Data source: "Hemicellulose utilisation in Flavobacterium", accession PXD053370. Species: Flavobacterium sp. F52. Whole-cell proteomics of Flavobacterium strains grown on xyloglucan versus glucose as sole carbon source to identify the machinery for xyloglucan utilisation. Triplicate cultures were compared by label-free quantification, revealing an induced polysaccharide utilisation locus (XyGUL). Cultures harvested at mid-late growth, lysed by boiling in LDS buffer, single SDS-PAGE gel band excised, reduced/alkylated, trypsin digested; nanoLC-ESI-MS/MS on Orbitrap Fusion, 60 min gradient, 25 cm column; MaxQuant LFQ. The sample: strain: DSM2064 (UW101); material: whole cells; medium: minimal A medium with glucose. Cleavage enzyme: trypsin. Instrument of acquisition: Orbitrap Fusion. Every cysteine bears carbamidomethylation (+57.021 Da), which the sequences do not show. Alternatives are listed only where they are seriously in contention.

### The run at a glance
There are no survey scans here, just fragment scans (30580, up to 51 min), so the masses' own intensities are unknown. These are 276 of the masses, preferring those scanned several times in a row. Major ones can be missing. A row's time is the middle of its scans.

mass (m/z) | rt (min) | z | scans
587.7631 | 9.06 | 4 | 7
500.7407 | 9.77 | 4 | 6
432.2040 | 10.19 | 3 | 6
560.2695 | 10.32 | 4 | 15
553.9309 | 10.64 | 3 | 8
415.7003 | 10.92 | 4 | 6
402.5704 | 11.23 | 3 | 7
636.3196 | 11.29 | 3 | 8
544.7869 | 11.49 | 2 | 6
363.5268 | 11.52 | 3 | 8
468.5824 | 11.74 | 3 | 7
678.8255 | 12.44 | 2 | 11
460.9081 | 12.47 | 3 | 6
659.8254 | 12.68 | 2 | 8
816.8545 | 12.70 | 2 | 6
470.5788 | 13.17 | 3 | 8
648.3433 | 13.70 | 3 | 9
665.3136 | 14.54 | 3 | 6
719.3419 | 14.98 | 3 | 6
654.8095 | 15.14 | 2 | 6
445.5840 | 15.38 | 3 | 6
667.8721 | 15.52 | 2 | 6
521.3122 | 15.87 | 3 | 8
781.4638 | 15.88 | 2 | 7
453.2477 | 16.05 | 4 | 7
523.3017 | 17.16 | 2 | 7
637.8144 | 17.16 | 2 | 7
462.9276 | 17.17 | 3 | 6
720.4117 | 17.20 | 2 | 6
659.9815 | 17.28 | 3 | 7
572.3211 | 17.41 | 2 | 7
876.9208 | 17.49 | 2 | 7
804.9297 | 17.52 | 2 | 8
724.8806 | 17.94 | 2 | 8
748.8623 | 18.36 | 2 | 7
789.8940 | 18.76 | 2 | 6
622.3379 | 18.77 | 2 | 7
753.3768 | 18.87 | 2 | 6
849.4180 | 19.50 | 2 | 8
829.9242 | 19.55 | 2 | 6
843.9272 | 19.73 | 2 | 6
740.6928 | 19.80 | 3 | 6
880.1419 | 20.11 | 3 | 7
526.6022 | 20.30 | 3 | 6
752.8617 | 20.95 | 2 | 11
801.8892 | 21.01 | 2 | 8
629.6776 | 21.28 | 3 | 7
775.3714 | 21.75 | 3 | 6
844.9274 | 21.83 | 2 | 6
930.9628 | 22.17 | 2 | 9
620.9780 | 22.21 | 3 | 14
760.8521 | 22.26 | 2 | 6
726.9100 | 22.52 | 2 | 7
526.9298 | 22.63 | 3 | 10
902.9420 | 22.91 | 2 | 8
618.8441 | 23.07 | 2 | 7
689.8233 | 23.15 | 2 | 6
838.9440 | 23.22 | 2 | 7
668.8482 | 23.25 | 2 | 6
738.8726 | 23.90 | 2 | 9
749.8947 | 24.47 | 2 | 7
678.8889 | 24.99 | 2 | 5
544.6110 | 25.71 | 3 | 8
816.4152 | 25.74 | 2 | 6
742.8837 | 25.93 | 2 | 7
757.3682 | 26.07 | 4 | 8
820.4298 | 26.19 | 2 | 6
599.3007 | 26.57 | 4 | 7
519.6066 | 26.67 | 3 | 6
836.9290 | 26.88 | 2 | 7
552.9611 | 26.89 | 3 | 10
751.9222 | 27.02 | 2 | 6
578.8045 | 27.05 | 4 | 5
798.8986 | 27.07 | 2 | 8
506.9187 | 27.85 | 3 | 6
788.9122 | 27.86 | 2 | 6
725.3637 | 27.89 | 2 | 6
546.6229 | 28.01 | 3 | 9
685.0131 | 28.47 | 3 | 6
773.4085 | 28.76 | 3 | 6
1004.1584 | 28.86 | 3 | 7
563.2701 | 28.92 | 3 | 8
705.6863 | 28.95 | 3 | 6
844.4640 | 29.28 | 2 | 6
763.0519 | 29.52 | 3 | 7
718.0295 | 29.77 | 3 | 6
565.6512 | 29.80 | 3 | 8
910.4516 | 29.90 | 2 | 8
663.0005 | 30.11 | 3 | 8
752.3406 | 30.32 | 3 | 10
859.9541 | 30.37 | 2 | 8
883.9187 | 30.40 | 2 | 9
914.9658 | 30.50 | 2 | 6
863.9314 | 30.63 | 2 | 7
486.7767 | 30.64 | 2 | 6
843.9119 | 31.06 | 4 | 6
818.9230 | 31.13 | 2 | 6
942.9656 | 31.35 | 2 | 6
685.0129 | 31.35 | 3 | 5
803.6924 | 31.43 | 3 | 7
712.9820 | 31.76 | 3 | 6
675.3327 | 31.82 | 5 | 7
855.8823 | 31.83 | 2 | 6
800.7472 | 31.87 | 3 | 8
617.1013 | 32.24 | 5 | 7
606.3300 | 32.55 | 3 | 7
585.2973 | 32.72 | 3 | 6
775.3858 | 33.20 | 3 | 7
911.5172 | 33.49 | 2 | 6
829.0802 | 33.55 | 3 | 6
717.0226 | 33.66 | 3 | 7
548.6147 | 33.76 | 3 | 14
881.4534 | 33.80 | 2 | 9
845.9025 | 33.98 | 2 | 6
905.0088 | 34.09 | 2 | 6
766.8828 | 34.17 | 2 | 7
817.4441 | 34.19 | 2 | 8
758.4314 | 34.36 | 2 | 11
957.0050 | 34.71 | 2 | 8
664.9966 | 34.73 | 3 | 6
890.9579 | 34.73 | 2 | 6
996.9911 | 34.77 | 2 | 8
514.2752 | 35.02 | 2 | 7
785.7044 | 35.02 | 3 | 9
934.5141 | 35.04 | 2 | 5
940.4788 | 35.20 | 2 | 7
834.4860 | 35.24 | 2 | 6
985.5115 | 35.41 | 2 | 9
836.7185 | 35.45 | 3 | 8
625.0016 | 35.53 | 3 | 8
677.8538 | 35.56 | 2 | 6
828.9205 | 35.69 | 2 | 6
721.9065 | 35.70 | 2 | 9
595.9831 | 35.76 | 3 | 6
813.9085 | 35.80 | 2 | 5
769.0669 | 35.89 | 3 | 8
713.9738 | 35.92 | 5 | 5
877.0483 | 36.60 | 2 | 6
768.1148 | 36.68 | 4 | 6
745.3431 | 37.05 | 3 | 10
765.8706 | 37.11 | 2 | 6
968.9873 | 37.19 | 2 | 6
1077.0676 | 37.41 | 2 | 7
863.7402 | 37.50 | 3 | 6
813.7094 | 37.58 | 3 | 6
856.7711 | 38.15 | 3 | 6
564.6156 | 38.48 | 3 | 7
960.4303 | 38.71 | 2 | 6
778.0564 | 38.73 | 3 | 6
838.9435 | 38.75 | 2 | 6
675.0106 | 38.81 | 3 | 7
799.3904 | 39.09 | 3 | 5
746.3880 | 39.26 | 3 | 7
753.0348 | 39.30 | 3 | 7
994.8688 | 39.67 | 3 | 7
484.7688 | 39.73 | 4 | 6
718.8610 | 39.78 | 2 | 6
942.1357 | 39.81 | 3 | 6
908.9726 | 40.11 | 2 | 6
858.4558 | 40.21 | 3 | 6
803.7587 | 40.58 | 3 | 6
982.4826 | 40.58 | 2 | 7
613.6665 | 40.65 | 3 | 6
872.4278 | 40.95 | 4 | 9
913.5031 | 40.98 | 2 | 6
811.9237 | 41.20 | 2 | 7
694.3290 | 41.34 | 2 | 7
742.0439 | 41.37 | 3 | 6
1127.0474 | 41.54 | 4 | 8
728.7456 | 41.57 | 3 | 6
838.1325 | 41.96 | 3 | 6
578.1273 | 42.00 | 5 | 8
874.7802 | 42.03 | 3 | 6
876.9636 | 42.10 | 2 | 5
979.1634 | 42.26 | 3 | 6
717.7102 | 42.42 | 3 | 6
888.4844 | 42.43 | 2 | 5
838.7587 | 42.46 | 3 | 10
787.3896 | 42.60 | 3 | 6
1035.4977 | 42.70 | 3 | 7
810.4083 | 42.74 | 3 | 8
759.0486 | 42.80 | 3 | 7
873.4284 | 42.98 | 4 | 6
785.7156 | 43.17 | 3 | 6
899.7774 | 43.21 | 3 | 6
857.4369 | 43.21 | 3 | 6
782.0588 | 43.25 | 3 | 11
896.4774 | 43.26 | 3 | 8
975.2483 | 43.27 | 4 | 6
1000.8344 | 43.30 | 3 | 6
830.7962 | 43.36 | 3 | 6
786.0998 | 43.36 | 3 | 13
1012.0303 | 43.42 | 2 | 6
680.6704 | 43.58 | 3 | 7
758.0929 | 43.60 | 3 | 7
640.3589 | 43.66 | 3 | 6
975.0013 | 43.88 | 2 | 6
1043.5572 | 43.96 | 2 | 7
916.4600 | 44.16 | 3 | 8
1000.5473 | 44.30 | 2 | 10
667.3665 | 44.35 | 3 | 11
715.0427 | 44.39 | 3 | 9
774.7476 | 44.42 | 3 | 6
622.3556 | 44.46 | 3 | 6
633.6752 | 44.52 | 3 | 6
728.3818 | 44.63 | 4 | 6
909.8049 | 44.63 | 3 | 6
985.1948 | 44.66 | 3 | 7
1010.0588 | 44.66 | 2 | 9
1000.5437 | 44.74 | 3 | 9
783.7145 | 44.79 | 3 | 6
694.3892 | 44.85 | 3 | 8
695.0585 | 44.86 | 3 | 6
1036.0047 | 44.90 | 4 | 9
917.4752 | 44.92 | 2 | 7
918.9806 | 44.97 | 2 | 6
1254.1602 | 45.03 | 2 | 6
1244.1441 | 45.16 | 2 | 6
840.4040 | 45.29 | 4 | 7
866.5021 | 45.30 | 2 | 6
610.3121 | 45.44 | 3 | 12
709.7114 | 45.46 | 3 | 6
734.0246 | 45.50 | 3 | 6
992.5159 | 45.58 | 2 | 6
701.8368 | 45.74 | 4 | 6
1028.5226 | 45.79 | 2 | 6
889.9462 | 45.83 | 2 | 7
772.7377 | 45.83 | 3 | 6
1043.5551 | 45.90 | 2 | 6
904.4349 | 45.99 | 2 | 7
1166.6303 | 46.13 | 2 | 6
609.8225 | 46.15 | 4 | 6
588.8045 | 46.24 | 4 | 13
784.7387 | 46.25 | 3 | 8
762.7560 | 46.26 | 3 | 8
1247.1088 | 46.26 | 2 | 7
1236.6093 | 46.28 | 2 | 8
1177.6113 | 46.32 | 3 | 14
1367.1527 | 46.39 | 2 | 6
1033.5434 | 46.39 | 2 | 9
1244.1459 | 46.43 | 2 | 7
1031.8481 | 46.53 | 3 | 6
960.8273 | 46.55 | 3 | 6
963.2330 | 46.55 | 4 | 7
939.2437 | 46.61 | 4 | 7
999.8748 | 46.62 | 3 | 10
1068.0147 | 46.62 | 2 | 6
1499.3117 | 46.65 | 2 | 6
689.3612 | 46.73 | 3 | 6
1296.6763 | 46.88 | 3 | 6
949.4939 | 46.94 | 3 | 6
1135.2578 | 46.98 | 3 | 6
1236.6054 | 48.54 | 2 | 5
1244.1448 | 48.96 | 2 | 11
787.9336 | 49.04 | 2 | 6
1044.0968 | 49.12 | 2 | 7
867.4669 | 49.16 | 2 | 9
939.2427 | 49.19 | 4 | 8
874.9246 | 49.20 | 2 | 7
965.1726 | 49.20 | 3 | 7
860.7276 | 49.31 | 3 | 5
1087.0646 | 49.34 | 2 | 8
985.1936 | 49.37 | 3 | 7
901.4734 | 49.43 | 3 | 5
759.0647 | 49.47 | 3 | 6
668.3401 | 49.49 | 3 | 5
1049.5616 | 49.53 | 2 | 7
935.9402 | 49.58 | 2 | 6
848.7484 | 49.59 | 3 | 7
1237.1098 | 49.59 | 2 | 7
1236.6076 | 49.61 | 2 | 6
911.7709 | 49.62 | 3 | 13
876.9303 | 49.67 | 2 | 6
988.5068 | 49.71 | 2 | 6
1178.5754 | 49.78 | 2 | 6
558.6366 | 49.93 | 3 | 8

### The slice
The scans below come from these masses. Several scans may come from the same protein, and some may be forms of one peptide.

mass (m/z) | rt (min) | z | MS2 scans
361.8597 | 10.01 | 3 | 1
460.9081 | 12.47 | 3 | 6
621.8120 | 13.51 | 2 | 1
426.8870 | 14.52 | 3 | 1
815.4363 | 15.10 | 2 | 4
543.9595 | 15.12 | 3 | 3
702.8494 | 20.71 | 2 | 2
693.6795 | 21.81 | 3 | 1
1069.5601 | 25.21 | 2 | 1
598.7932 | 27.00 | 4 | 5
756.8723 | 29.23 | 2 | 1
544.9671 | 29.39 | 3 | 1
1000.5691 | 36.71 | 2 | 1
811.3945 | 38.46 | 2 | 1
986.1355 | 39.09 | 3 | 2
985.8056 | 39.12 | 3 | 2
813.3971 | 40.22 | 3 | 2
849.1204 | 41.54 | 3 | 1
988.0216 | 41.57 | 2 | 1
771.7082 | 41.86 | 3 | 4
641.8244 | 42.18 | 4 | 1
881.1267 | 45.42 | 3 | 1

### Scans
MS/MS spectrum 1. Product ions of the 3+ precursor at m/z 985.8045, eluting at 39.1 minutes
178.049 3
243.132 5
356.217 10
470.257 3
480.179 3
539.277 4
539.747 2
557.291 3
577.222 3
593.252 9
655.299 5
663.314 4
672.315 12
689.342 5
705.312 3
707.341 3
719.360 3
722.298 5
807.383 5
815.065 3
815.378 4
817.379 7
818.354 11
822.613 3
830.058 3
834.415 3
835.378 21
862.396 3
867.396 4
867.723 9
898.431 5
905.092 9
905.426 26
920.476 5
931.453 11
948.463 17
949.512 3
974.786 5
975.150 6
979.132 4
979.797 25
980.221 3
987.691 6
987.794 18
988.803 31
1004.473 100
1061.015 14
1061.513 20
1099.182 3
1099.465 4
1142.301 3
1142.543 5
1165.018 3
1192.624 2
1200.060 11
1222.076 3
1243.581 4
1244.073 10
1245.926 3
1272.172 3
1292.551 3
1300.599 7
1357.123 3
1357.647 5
Top candidate: ELINSDYIPDSGDVIFVNNHLCAHGR
P(correct): 0.90
Peak identities:
ion	m/z
y9^2	539.747
y12^2	719.360
y16^2	898.431
y18^2	1004.473
y19^2	1061.015
y20^2	1142.543
y21^2	1200.060
y22^2	1243.581
y23^2	1300.599
y23^3	867.396
y24^2	1357.123
y24^3	905.092
b2	243.132
b3	356.217
b4	470.257
b5	557.291
b6	672.315
b7	835.378
b8	948.463
b5-18	539.277
b6-17	655.299
b7-17	818.354
a7	807.383
parent-18^3	979.797
y24^3+i	905.426
y19^2+i	1061.513
y22^2+i	1244.073

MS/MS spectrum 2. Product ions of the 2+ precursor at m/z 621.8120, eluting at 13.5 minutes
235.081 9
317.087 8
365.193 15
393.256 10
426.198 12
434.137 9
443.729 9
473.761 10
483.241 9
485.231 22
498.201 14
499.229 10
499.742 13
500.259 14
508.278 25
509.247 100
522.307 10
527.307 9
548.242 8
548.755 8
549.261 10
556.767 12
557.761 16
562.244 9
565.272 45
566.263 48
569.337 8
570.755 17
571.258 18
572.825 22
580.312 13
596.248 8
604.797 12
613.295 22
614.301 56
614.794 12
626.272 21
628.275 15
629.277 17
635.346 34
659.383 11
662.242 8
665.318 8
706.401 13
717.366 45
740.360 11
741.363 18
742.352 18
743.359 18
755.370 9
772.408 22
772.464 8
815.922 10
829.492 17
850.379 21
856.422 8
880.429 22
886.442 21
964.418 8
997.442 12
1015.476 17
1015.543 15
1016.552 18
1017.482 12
Top candidate: LNENHNQFVK
P(correct): 0.99
Peak identities:
ion	m/z
y3	393.256
y5	635.346
y6	772.408
y7	886.442
y7^2	443.729
y8	1015.476
y9^2	565.272
b7	850.379
b8	997.442
b8^2	499.229
b9^2	548.755
y6-17	755.370
y8-17^2	499.742
y9-17^2	556.767
parent-17^2	613.295
b9^2+i	549.261
Further peaks fit a co-eluting peptide: INHYHELYR [z=2] - b3 365.193, b5 665.318, y5 717.366, y6 880.429, y7 1017.482

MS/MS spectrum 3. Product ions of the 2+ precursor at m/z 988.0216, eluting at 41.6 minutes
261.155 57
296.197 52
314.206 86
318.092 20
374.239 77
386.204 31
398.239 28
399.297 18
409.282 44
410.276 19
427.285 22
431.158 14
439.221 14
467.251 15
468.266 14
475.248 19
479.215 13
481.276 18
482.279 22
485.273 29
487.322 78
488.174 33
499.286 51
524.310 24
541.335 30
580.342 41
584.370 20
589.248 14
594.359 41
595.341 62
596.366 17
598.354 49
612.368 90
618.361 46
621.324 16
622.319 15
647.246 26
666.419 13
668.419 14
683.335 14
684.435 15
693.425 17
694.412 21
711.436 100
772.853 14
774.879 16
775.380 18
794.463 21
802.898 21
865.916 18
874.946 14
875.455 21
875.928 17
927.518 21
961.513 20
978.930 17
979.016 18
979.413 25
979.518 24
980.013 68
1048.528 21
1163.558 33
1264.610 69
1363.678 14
Top candidate: LISINAVTDSDDLMIINK
P(correct): 0.99
Peak identities:
ion	m/z
y2	261.155
y3	374.239
y4	487.322
y5	618.361
y8	961.513
y9	1048.528
y10	1163.558
y11	1264.610
y12	1363.678
y14^2	774.879
y16^2	874.946
b3	314.206
b4	427.285
b5	541.335
b6	612.368
b7	711.436
b9	927.518
b3-18	296.197
b4-18	409.282
b5-17	524.310
b6-18	594.359
b6-17	595.341
b7-18	693.425
b7-17	694.412
b8-18	794.463
a4	399.297
parent-18^2	979.016
parent-17^2	979.518
int. DSD	318.092
int. SINA	386.204
int. INAV	398.239
y14^2+i	775.380
y16^2+i	875.455

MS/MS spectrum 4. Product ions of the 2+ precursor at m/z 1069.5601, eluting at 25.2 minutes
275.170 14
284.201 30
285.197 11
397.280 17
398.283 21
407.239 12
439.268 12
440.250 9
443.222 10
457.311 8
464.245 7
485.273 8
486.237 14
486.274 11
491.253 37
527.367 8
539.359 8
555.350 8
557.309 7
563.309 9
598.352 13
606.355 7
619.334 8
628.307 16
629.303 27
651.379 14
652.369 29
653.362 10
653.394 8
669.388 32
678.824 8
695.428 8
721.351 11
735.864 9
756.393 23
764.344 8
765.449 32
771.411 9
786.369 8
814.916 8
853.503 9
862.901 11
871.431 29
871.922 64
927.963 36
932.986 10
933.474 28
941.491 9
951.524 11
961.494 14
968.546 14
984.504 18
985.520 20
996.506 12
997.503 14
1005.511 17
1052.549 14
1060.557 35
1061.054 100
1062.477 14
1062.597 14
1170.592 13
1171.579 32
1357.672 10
Top candidate: GLLINSAIADTQANKHSEGAK
P(correct): 0.99
Peak identities:
ion	m/z
y3	275.170
y5	491.253
y6	628.307
y7	756.393
y9	941.491
y11	1170.592
y13^2	678.824
y17^2	871.431
y18^2	927.963
y19^2	984.504
b3	284.201
b4	397.280
b6	598.352
b7	669.388
b9	853.503
b10	968.546
b20^2	996.506
y17-17^2	862.901
b7-18	651.379
b7-17	652.369
b8-17	765.449
b10-17	951.524
b11-17	1052.549
parent-18^2	1060.557
parent-17^2	1061.054

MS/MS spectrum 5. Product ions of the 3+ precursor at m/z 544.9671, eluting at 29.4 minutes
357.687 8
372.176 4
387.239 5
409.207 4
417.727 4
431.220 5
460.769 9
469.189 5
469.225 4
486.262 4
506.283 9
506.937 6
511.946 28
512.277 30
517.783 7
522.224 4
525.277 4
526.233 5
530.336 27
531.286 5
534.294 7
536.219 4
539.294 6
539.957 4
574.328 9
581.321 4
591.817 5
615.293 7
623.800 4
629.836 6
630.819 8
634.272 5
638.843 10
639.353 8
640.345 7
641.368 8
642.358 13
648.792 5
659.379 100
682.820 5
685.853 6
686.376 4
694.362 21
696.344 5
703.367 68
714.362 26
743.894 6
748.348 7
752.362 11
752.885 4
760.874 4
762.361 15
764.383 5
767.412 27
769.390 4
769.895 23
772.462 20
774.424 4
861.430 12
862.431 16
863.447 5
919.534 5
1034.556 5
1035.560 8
Top candidate: VKEEIDFIENIRK
P(correct): 0.99
Peak identities:
ion	m/z
y4	530.336
y5	659.379
y6	772.462
y7	919.534
y8	1034.556
y8^2	517.783
y9^2	574.328
y10^2	638.843
y11^2	703.367
y12^2	767.412
y12^3	511.946
b6	714.362
b6^2	357.687
b7	861.430
b7^2	431.220
b12^2	743.894
y5-18	641.368
y5-17	642.358
y10-18^2	629.836
y11-18^2	694.362
b4-17	469.225
b5-18	581.321
b6-18	696.344
parent-17^3	539.294
int. EEI	372.176
y12^3+i	512.277

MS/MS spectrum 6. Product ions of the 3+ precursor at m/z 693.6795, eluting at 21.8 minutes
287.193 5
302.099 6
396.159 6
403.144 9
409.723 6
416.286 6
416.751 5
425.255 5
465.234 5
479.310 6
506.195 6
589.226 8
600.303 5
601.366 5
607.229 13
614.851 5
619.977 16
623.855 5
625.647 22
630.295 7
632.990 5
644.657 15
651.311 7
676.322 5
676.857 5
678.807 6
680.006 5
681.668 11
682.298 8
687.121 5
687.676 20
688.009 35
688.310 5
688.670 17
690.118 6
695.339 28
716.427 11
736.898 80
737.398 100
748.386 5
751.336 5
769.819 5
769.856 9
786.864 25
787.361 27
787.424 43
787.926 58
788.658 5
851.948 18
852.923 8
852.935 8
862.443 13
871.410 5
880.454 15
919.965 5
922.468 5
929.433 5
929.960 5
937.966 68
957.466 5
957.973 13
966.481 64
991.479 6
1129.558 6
Top candidate: FGN[+0.9840]GETPESSDLKGDKLVGK
P(correct): 0.99
Peak identities:
ion	m/z
y4	416.286
y7	716.427
y9^2	479.310
y12^2	623.855
y14^2	736.898
y15^2	787.424
y16^2	851.948
y17^2	880.454
y18^2	937.966
y18^3	625.647
y19^2	966.481
y19^3	644.657
b6	607.229
b13^2	682.298
y12-18^2	614.851
y19-18^2	957.466
b6-18	589.226
b18-18^2	929.433
parent-18^3	687.676
parent-17^3	688.009
int. N[+0.9840]GE	302.099
int. N[+0.9840]GET	403.144
y14^2+i	737.398
y15^2+i	787.926

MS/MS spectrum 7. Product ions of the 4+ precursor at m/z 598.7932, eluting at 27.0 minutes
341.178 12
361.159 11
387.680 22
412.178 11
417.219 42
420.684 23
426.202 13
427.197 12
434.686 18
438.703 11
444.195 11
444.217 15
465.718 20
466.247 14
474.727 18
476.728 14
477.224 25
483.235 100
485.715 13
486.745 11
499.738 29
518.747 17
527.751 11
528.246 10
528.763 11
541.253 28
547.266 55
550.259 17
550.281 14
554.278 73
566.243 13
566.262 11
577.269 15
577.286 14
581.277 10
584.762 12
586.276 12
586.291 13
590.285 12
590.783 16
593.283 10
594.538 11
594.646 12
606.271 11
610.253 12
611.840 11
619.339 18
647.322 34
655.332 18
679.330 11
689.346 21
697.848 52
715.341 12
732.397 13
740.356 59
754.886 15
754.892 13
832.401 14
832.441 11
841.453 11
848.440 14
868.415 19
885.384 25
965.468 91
Top candidate: NDKHDFQLTVTGAPQWHNQR
P(correct): 0.99
Protein: Ferric enterobactin receptor (pfeA_3, A0AAC9CZC4, Flavobacterium anhuiense)
Peak identities:
ion	m/z
y3	417.219
y4	554.278
y5	740.356
y6	868.415
y7	965.468
y7^2	483.235
y9^2	547.266
y11^2	647.322
y12^2	697.848
b5	610.253
b7	885.384
b8^2	499.738
b9^2	550.259
y6-17^2	426.202
y7-17^2	474.727
b4-18	477.224
b7-17^2	434.686
b9-18^2	541.253
b10-18^2	590.783
parent-17^4	594.538
int. QWHN	566.243

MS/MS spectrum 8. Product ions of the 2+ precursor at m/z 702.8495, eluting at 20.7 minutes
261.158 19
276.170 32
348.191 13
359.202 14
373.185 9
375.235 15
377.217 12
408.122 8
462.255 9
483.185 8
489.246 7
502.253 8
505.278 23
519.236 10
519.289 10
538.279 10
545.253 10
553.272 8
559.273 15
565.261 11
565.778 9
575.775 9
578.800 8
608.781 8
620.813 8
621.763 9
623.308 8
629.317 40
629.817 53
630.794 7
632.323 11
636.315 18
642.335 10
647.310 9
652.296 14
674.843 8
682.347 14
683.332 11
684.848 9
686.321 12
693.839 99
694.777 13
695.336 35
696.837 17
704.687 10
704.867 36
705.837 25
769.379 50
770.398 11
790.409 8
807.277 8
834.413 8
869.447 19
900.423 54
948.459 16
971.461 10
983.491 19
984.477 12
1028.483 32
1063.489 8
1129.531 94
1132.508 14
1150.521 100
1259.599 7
Top candidate: FKTGAMSYGSISR
P(correct): 0.99
Peak identities:
ion	m/z
y3	375.235
y5	519.289
y6	682.347
y7	769.379
y8	900.423
y9	971.461
y10	1028.483
y11	1129.531
y11^2	565.261
y12^2	629.317
b2	276.170
b3	377.217
b5	505.278
b6	636.315
b3-18	359.202
parent-18^2	693.839
y12^2+i	629.817

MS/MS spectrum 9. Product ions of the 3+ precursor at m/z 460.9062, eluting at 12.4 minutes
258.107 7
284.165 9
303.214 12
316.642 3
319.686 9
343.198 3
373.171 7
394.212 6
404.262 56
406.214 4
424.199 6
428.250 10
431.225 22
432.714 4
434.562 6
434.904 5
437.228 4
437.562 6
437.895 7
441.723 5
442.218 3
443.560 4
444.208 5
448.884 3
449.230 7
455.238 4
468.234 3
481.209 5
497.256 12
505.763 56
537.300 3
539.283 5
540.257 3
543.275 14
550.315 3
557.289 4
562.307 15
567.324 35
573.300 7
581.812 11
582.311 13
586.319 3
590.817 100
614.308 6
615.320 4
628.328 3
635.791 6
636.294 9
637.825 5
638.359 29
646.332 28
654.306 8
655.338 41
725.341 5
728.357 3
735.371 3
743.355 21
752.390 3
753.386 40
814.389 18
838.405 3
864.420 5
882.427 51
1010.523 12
Top candidate: AEGLKEDAYTKR
P(correct): 0.99
Peak identities:
ion	m/z
y2	303.214
y3	404.262
y4	567.324
y4^2	284.165
y5	638.359
y5^2	319.686
y6	753.386
y7	882.427
y7^2	441.723
y8	1010.523
y8^2	505.763
y9^2	562.307
y10^2	590.817
y10^3	394.212
y11^2	655.338
y11^3	437.228
b3	258.107
b6	628.328
b7	743.355
b8	814.389
y6-18	735.371
y7-18	864.420
y7-18^2	432.714
y8-17^2	497.256
y10-18^2	581.812
y11-18^2	646.332
b7-18	725.341
int. KED	373.171
int. EGLK	428.250
int. KEDA	444.208
y11^3+i	437.562
y11^3+2i	437.895
y10-18^2+i	582.311

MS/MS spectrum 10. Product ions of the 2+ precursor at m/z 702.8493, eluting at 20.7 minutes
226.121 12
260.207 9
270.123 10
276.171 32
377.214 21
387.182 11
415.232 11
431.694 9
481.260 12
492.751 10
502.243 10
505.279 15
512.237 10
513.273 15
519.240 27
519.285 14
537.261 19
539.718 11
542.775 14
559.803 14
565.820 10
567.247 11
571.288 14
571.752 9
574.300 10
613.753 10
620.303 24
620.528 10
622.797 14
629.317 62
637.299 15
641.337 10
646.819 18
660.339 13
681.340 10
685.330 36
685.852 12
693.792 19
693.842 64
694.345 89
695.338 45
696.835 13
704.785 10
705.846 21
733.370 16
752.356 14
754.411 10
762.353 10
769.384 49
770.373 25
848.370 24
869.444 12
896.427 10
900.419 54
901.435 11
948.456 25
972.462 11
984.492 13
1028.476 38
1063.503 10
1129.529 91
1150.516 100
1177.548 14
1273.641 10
Same precursor as scan 8 and at about the same time. The peaks in common include that scan's b3, b5, y5, y7, y8, y10, y11 and y12^2.
Top candidate: FKTGAMSYGSISR
P(correct): 0.99
Peak identities:
ion	m/z
y5	519.285
y7	769.384
y8	900.419
y10	1028.476
y11	1129.529
y12^2	629.317
b2	276.171
b3	377.214
b5	505.279
y7-17	752.356
y12-18^2	620.303
parent-18^2	693.842
parent-17^2	694.345

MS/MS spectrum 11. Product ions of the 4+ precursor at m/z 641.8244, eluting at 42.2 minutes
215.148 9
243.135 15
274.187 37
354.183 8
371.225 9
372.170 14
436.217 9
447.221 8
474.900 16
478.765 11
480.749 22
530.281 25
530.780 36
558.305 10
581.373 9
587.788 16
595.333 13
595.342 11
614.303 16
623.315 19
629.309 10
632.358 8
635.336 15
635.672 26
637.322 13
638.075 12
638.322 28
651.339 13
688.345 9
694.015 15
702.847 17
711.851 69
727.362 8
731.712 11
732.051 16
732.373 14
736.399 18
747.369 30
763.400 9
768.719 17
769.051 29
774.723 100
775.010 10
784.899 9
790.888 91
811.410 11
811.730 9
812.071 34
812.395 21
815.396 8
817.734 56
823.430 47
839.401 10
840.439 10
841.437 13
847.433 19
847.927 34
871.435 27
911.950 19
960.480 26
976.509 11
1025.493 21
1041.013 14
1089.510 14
Top candidate: LEELEKELSAFTDVHSLSFDVR
P(correct): 0.99
Peak identities:
ion	m/z
y2	274.187
y5	623.315
y6	736.399
y7	823.430
y8	960.480
y8^2	480.749
y9^2	530.281
y10^2	587.788
y11^2	638.322
y12^2	711.851
y12^3	474.900
y13^2	747.369
y14^2	790.888
y15^2	847.433
y16^2	911.950
y18^3	694.015
y19^3	731.712
y20^3	774.723
y21^3	817.734
b2	243.135
b3	372.170
b5	614.303
b7	871.435
b7^2	436.217
y11-18^2	629.309
y12-18^2	702.847
parent-18^4	637.322
int. LEK	371.225
y19^3+i	732.051

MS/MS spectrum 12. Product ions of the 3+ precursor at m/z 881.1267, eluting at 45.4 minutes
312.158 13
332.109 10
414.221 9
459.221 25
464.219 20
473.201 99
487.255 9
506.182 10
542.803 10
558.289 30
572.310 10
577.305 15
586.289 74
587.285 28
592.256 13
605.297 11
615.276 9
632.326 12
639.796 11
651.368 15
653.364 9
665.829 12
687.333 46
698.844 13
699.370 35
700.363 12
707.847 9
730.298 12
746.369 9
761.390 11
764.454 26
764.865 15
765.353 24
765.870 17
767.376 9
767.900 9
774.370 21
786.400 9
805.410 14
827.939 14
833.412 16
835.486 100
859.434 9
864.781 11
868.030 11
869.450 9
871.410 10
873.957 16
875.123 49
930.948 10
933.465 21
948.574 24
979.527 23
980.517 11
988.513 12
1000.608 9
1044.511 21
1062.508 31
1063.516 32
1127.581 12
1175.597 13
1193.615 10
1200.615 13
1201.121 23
Top candidate: QLFNEDKILNDTDFLAIDYLLK
P(correct): 0.90
Peak identities:
ion	m/z
y5	651.368
y6	764.454
y7	835.486
y8	948.574
y20^2	1200.615
b8	988.513
b11^2	665.829
b5-17	615.276
b6-17	730.298
b12-17^2	707.847
b13-18^2	764.865
b13-17^2	765.353
b16-17^2	930.948
b18-18^2	1044.511
parent-18^3	875.123
int. DTD	332.109
int. FNED	506.182
y20^2+i	1201.121

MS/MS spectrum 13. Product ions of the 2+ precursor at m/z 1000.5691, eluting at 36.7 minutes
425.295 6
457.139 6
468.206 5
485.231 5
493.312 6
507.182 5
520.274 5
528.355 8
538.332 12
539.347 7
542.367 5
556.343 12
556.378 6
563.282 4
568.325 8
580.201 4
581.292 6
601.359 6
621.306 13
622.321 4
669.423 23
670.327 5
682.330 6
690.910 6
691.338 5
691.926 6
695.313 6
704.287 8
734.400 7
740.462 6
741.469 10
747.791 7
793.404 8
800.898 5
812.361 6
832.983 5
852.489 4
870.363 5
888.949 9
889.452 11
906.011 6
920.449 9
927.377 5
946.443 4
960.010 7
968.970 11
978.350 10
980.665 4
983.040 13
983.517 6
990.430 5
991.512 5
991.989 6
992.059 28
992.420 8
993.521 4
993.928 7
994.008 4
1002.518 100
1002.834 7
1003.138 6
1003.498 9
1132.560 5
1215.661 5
Top candidate: KLNTVIANADIIITTTGNK
P(correct): 0.90
Peak identities:
ion	m/z
y5	520.274
y7	734.400
b5	556.343
b6	669.423
b7	740.462
y12-17^2	622.321
b5-18	538.332
b11-18^2	568.325
b16-18^2	832.983
parent-17^2	992.059

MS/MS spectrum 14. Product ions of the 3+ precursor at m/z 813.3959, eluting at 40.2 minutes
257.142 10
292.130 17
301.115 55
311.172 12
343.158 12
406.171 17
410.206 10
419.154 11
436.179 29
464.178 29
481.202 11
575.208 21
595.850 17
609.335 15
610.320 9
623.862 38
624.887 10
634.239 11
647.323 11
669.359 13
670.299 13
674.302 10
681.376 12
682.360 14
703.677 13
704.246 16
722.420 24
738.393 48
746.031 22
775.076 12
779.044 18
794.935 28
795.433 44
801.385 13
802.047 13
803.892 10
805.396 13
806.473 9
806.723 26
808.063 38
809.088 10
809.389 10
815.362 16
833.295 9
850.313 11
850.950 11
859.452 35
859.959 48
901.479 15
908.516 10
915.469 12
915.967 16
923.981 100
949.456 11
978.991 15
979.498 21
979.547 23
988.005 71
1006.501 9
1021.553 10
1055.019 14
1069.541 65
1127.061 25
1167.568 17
Top candidate: DANYQEEINDGPLASVLYGNKK
P(correct): 0.99
Peak identities:
ion	m/z
y5	609.335
y6	722.420
y8	908.516
y9	979.547
y12^2	623.862
y13^2	681.376
y14^2	738.393
y15^2	794.935
y16^2	859.452
y17^2	923.981
y18^2	988.005
y19^2	1069.541
b3	301.115
b4	464.178
b7	850.313
y16-17^2	850.950
y17-17^2	915.469
y18-18^2	978.991
y18-17^2	979.498
b5-17	575.208
b6-17	704.246
b7-17	833.295
a4	436.179
int. YQ	292.130
int. IND	343.158
int. NYQ	406.171
y15^2+i	795.433
y16^2+i	859.959
y17-17^2+i	915.967

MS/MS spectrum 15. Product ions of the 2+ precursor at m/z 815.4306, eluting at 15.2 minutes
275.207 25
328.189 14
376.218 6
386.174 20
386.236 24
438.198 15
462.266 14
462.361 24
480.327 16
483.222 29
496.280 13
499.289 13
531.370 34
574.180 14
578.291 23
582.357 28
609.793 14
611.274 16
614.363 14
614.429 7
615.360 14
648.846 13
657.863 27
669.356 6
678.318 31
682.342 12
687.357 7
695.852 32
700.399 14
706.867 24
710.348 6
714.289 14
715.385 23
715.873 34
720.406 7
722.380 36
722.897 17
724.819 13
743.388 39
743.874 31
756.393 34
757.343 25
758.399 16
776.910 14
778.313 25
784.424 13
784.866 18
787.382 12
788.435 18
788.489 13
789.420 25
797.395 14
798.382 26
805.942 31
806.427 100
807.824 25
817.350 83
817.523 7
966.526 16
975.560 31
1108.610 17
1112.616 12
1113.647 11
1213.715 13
Top candidate: SIDTTHTFITTHKK
P(correct): 0.99
Peak identities:
ion	m/z
y2	275.207
y5	614.363
y8	975.560
y9	1112.616
y11^2	657.863
y12^2	715.385
b11^2	609.793
y4-17	496.280
y11-18^2	648.846
y12-17^2	706.867
parent-18^2	806.427

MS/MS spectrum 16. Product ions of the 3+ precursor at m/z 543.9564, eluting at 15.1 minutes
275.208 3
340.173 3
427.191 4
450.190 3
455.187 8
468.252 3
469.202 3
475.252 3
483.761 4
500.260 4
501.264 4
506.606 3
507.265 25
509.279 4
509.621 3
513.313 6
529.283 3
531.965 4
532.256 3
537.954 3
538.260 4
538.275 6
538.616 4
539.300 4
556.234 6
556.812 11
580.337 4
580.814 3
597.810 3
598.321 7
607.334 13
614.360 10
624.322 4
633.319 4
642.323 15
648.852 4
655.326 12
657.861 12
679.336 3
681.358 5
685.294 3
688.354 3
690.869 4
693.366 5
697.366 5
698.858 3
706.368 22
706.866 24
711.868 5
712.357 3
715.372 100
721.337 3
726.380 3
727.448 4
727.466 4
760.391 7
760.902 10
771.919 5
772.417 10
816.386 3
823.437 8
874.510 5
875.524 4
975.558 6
Same neutral mass as scan 15, at another charge and at about the same time. Shared peaks include scan 15's y2, y5, y8, y11^2 and y12^2.
Top candidate: SIDTTHTFITTHKK
P(correct): 0.99
Peak identities:
ion	m/z
y2	275.208
y4	513.313
y5	614.360
y6	727.448
y7	874.510
y8	975.558
y9^2	556.812
y10^2	607.334
y11^2	657.861
y12^2	715.372
y13^2	771.919
y11-18^2	648.852
y12-18^2	706.368
y12-17^2	706.866
parent-18^3	537.954
parent-17^3	538.275
int. DTTH	455.187
int. TTHK	468.252

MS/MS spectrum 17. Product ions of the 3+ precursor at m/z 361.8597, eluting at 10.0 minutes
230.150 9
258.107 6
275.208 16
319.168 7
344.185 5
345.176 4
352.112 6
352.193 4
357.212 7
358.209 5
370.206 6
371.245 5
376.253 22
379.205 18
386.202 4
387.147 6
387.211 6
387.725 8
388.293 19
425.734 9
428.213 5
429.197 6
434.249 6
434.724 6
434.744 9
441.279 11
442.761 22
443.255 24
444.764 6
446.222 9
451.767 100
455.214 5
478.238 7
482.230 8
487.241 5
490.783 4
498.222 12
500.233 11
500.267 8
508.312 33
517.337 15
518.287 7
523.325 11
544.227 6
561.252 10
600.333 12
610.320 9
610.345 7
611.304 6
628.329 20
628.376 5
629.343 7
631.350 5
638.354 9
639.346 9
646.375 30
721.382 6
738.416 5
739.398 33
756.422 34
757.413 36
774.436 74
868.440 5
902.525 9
Top candidate: KSETDFTKK
P(correct): 0.99
Protein: T9SS C-terminal target domain-containing protein (NU08_0578, A0A444W292, Flavobacterium anhuiense)
Peak identities:
ion	m/z
y2	275.208
y3	376.253
y4	523.325
y5	638.354
y6	739.398
y6^2	370.206
y7	868.440
y7^2	434.724
y8^2	478.238
b3	345.176
b4	446.222
b5	561.252
y6-18	721.382
b4-18	428.213
b4-17	429.197
b5-17	544.227

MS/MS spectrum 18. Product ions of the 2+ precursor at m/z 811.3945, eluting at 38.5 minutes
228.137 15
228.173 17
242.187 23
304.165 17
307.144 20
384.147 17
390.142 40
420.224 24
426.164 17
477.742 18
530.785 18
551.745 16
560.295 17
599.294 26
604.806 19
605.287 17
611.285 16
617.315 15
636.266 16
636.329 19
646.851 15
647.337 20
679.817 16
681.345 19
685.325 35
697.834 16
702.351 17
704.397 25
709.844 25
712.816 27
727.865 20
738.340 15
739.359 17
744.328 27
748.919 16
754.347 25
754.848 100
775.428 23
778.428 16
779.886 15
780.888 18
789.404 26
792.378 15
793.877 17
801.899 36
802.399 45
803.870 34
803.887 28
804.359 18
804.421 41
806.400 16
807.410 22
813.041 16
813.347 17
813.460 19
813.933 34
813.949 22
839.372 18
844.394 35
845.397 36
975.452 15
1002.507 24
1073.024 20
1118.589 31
Top candidate: IKFEEMYFNLCK
P(correct): 0.90
Protein: T9SS C-terminal target domain-containing protein (NU08_0578, A0A444W292, Flavobacterium anhuiense)
Peak identities:
ion	m/z
y2	307.144
y3	420.224
y5	681.345
y6	844.394
y7	975.452
y11^2	754.848
b2	242.187
b5	647.337
b11^2	738.340
parent-18^2	802.399
y6+i	845.397

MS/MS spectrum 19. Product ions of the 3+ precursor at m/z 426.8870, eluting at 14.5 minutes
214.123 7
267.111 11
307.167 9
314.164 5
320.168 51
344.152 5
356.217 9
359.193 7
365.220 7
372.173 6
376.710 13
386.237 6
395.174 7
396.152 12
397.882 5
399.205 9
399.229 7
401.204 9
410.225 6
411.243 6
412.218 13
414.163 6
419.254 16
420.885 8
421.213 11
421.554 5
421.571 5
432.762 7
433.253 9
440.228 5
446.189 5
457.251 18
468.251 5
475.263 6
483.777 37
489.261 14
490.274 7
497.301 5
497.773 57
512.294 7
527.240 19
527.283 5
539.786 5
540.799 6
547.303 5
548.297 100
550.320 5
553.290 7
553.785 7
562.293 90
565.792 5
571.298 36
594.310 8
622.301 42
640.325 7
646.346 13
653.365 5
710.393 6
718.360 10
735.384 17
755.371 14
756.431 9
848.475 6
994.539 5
Top candidate: NRRPDLLEEH
P(correct): 0.99
Peak identities:
ion	m/z
y3	414.163
y4	527.240
y5	640.325
b5^2	320.168
b6^2	376.710
b7^2	433.253
b8	994.539
b8^2	497.773
b9^2	562.293
y2-18	267.111
y3-18	396.152
b3-17	410.225
b5-17	622.301
b6-17	735.384
b7-17	848.475
b8-17^2	489.261
b9-18^2	553.290
b9-17^2	553.785
parent-18^3	420.885
parent-17^3	421.213
int. LLE	356.217
int. LEE	372.173

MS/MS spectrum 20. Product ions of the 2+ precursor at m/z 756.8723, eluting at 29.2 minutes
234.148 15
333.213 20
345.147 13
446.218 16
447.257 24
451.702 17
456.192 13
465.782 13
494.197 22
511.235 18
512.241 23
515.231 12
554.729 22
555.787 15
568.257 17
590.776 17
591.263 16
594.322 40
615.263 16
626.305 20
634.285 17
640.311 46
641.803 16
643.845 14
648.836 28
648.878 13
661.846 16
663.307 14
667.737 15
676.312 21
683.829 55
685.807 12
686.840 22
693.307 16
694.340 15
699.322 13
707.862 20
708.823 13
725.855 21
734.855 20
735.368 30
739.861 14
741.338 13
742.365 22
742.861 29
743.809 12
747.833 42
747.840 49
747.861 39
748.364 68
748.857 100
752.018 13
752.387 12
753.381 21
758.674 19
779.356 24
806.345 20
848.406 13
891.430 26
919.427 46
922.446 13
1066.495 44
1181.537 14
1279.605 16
Top candidate: TDRDGNFIFNVSK
P(correct): 0.99
Peak identities:
ion	m/z
y2	234.148
y3	333.213
y4	447.257
y5	594.322
y11^2	648.836
b7	806.345
b8	919.427
b9	1066.495
b10^2	590.776
b11	1279.605
b11^2	640.311
b12^2	683.829
b8-17^2	451.702
a8	891.430
parent-18^2	747.861
parent-17^2	748.364

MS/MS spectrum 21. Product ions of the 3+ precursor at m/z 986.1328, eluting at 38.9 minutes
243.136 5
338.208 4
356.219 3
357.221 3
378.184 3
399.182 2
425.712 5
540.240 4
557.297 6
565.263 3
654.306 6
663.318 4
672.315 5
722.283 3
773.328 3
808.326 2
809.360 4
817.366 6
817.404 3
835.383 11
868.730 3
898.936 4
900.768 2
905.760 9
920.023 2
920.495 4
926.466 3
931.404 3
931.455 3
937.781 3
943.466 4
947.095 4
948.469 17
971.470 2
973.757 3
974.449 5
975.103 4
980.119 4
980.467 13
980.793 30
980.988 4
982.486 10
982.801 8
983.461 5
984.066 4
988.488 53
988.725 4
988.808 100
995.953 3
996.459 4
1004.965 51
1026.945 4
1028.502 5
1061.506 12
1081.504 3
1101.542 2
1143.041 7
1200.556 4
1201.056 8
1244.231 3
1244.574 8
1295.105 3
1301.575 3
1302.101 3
Against scan 1, this peptide measures about 0.98 Da heavier. The peaks in common include that scan's b2, b3, b5, b6, b7 and b8. Shifted by that mass, divided by the ion's charge: that scan's y9^2 to 540.240, y16^2 to 898.936, y18^2 to 1004.965, y19^2 to 1061.506, y20^2 to 1143.041.
Top candidate: ELINSDYIPDSGDVIFVNN[+0.9840]HLCAHGR
P(correct): 0.55
Competing matches: ELINSDYIPDSGDVIFVN[+0.9840]NHLCAHGR, probability 0.35
Peak identities, assuming the first:
ion	m/z
y7^2	425.712
y9^2	540.240
y11^2	663.318
y16^2	898.936
y18^2	1004.965
y19^2	1061.506
y20^2	1143.041
y21^2	1200.556
b2	243.136
b3	356.219
b5	557.297
b6	672.315
b7	835.383
b8	948.469
y18-18^2	995.953
y18-17^2	996.459
b3-18	338.208
b6-18	654.306
b7-18	817.366
b8-17	931.455
b9-17	1028.502
parent-18^3	980.119
parent-17^3	980.467
parent-17^3+i	980.793
y21^2+i	1201.056

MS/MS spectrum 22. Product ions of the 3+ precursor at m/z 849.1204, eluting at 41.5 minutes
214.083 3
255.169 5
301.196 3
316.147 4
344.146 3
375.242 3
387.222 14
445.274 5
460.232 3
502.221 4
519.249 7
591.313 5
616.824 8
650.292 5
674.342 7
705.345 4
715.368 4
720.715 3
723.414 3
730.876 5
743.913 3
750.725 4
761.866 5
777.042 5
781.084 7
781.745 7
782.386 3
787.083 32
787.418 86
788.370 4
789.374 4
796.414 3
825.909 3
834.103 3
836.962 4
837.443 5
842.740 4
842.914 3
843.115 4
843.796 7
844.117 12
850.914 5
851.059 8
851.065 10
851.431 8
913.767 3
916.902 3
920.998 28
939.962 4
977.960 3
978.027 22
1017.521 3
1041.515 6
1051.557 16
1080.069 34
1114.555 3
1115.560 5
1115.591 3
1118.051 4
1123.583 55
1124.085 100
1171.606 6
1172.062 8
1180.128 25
Top candidate: SVISGFNPAVLLDSKTEINDANLK
P(correct): 0.99
Protein: T9SS C-terminal target domain-containing protein (NU08_0578, A0A444W292, Flavobacterium anhuiense)
Peak identities:
ion	m/z
y4	445.274
y6	674.342
y7	787.418
y9	1017.521
y11^2	616.824
y13^2	730.876
y15^2	836.962
y17^2	920.998
y18^2	978.027
y19^2	1051.557
y20^2	1080.069
y21^2	1123.583
y22^2	1180.128
y22^3	787.083
b4	387.222
b6	591.313
b7	705.345
y22-17^2	1171.606
parent-18^3	843.115
int. LDS	316.147
y21^2+i	1124.085

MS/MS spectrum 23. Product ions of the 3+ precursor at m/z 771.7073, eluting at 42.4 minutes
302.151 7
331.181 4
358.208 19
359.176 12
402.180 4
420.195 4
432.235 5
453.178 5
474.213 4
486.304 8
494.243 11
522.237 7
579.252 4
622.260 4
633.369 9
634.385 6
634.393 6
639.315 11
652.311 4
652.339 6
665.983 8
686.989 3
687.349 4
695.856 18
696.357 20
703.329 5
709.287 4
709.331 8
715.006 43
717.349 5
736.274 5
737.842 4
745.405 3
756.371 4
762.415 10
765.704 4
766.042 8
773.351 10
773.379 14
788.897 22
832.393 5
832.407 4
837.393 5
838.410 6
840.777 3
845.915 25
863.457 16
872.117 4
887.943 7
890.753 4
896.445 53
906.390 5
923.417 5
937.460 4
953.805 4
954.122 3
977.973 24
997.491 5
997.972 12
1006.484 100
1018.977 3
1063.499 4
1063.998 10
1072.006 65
Top candidate: GIMGYTNWLNNWTEFKPNK
P(correct): 0.99
Protein: T9SS C-terminal target domain-containing protein (NU08_0578, A0A444W292, Flavobacterium anhuiense)
Peak identities:
ion	m/z
y3	358.208
y4	486.304
y5	633.369
y6	762.415
y7	863.457
y7^2	432.235
y10^2	639.315
y11^2	695.856
y12^2	788.897
y13^2	845.915
y14^2	896.445
y15^2	977.973
y16^2	1006.484
y17^2	1072.006
y17^3	715.006
b3	302.151
b4	359.176
b5	522.237
b8	923.417
y11-17^2	687.349
y13-17^2	837.393
y14-17^2	887.943
y16-18^2	997.491
y16-17^2	997.972
y17-17^2	1063.499
b8-17	906.390
a4	331.181
a5	494.243
parent-18^3	765.704
parent-17^3	766.042
int. MGYT	453.178
y11^2+i	696.357
y17-17^2+i	1063.998

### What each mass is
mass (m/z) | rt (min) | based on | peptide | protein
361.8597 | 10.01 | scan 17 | KSETDFTKK | T9SS C-terminal target domain-containing protein (A0A444W292)
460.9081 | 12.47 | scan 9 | AEGLKEDAYTKR | -
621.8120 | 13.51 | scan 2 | LNENHNQFVK | -
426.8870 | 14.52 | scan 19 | NRRPDLLEEH | -
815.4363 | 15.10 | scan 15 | SIDTTHTFITTHKK | -
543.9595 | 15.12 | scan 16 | SIDTTHTFITTHKK | -
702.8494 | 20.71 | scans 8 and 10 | FKTGAMSYGSISR | -
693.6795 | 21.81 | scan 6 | FGN[+0.9840]GETPESSDLKGDKLVGK | -
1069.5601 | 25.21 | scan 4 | GLLINSAIADTQANKHSEGAK | -
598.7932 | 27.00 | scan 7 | NDKHDFQLTVTGAPQWHNQR | Ferric enterobactin receptor (A0AAC9CZC4)
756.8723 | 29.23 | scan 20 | TDRDGNFIFNVSK | -
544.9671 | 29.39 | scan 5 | VKEEIDFIENIRK | -
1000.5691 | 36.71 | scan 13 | KLNTVIANADIIITTTGNK | -
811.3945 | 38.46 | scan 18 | IKFEEMYFNLCK | T9SS C-terminal target domain-containing protein (A0A444W292)
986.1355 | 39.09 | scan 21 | ELINSDYIPDSGDVIFVNN[+0.9840]HLCAHGR (site uncertain) | -
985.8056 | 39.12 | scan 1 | ELINSDYIPDSGDVIFVNNHLCAHGR | -
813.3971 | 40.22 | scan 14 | DANYQEEINDGPLASVLYGNKK | -
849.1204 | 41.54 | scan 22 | SVISGFNPAVLLDSKTEINDANLK | T9SS C-terminal target domain-containing protein (A0A444W292)
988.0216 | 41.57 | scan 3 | LISINAVTDSDDLMIINK | -
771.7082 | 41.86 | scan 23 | GIMGYTNWLNNWTEFKPNK | T9SS C-terminal target domain-containing protein (A0A444W292)
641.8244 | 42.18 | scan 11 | LEELEKELSAFTDVHSLSFDVR | -
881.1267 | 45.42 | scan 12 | QLFNEDKILNDTDFLAIDYLLK | -

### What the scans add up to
- Scans 17, 18, 22 and 23: 4 peptides of T9SS C-terminal target domain-containing protein (NU08_0578, A0A444W292, Flavobacterium anhuiense). These scans cover residues 24-42, 281-289, 333-356 and 358-369 of its 430 residues.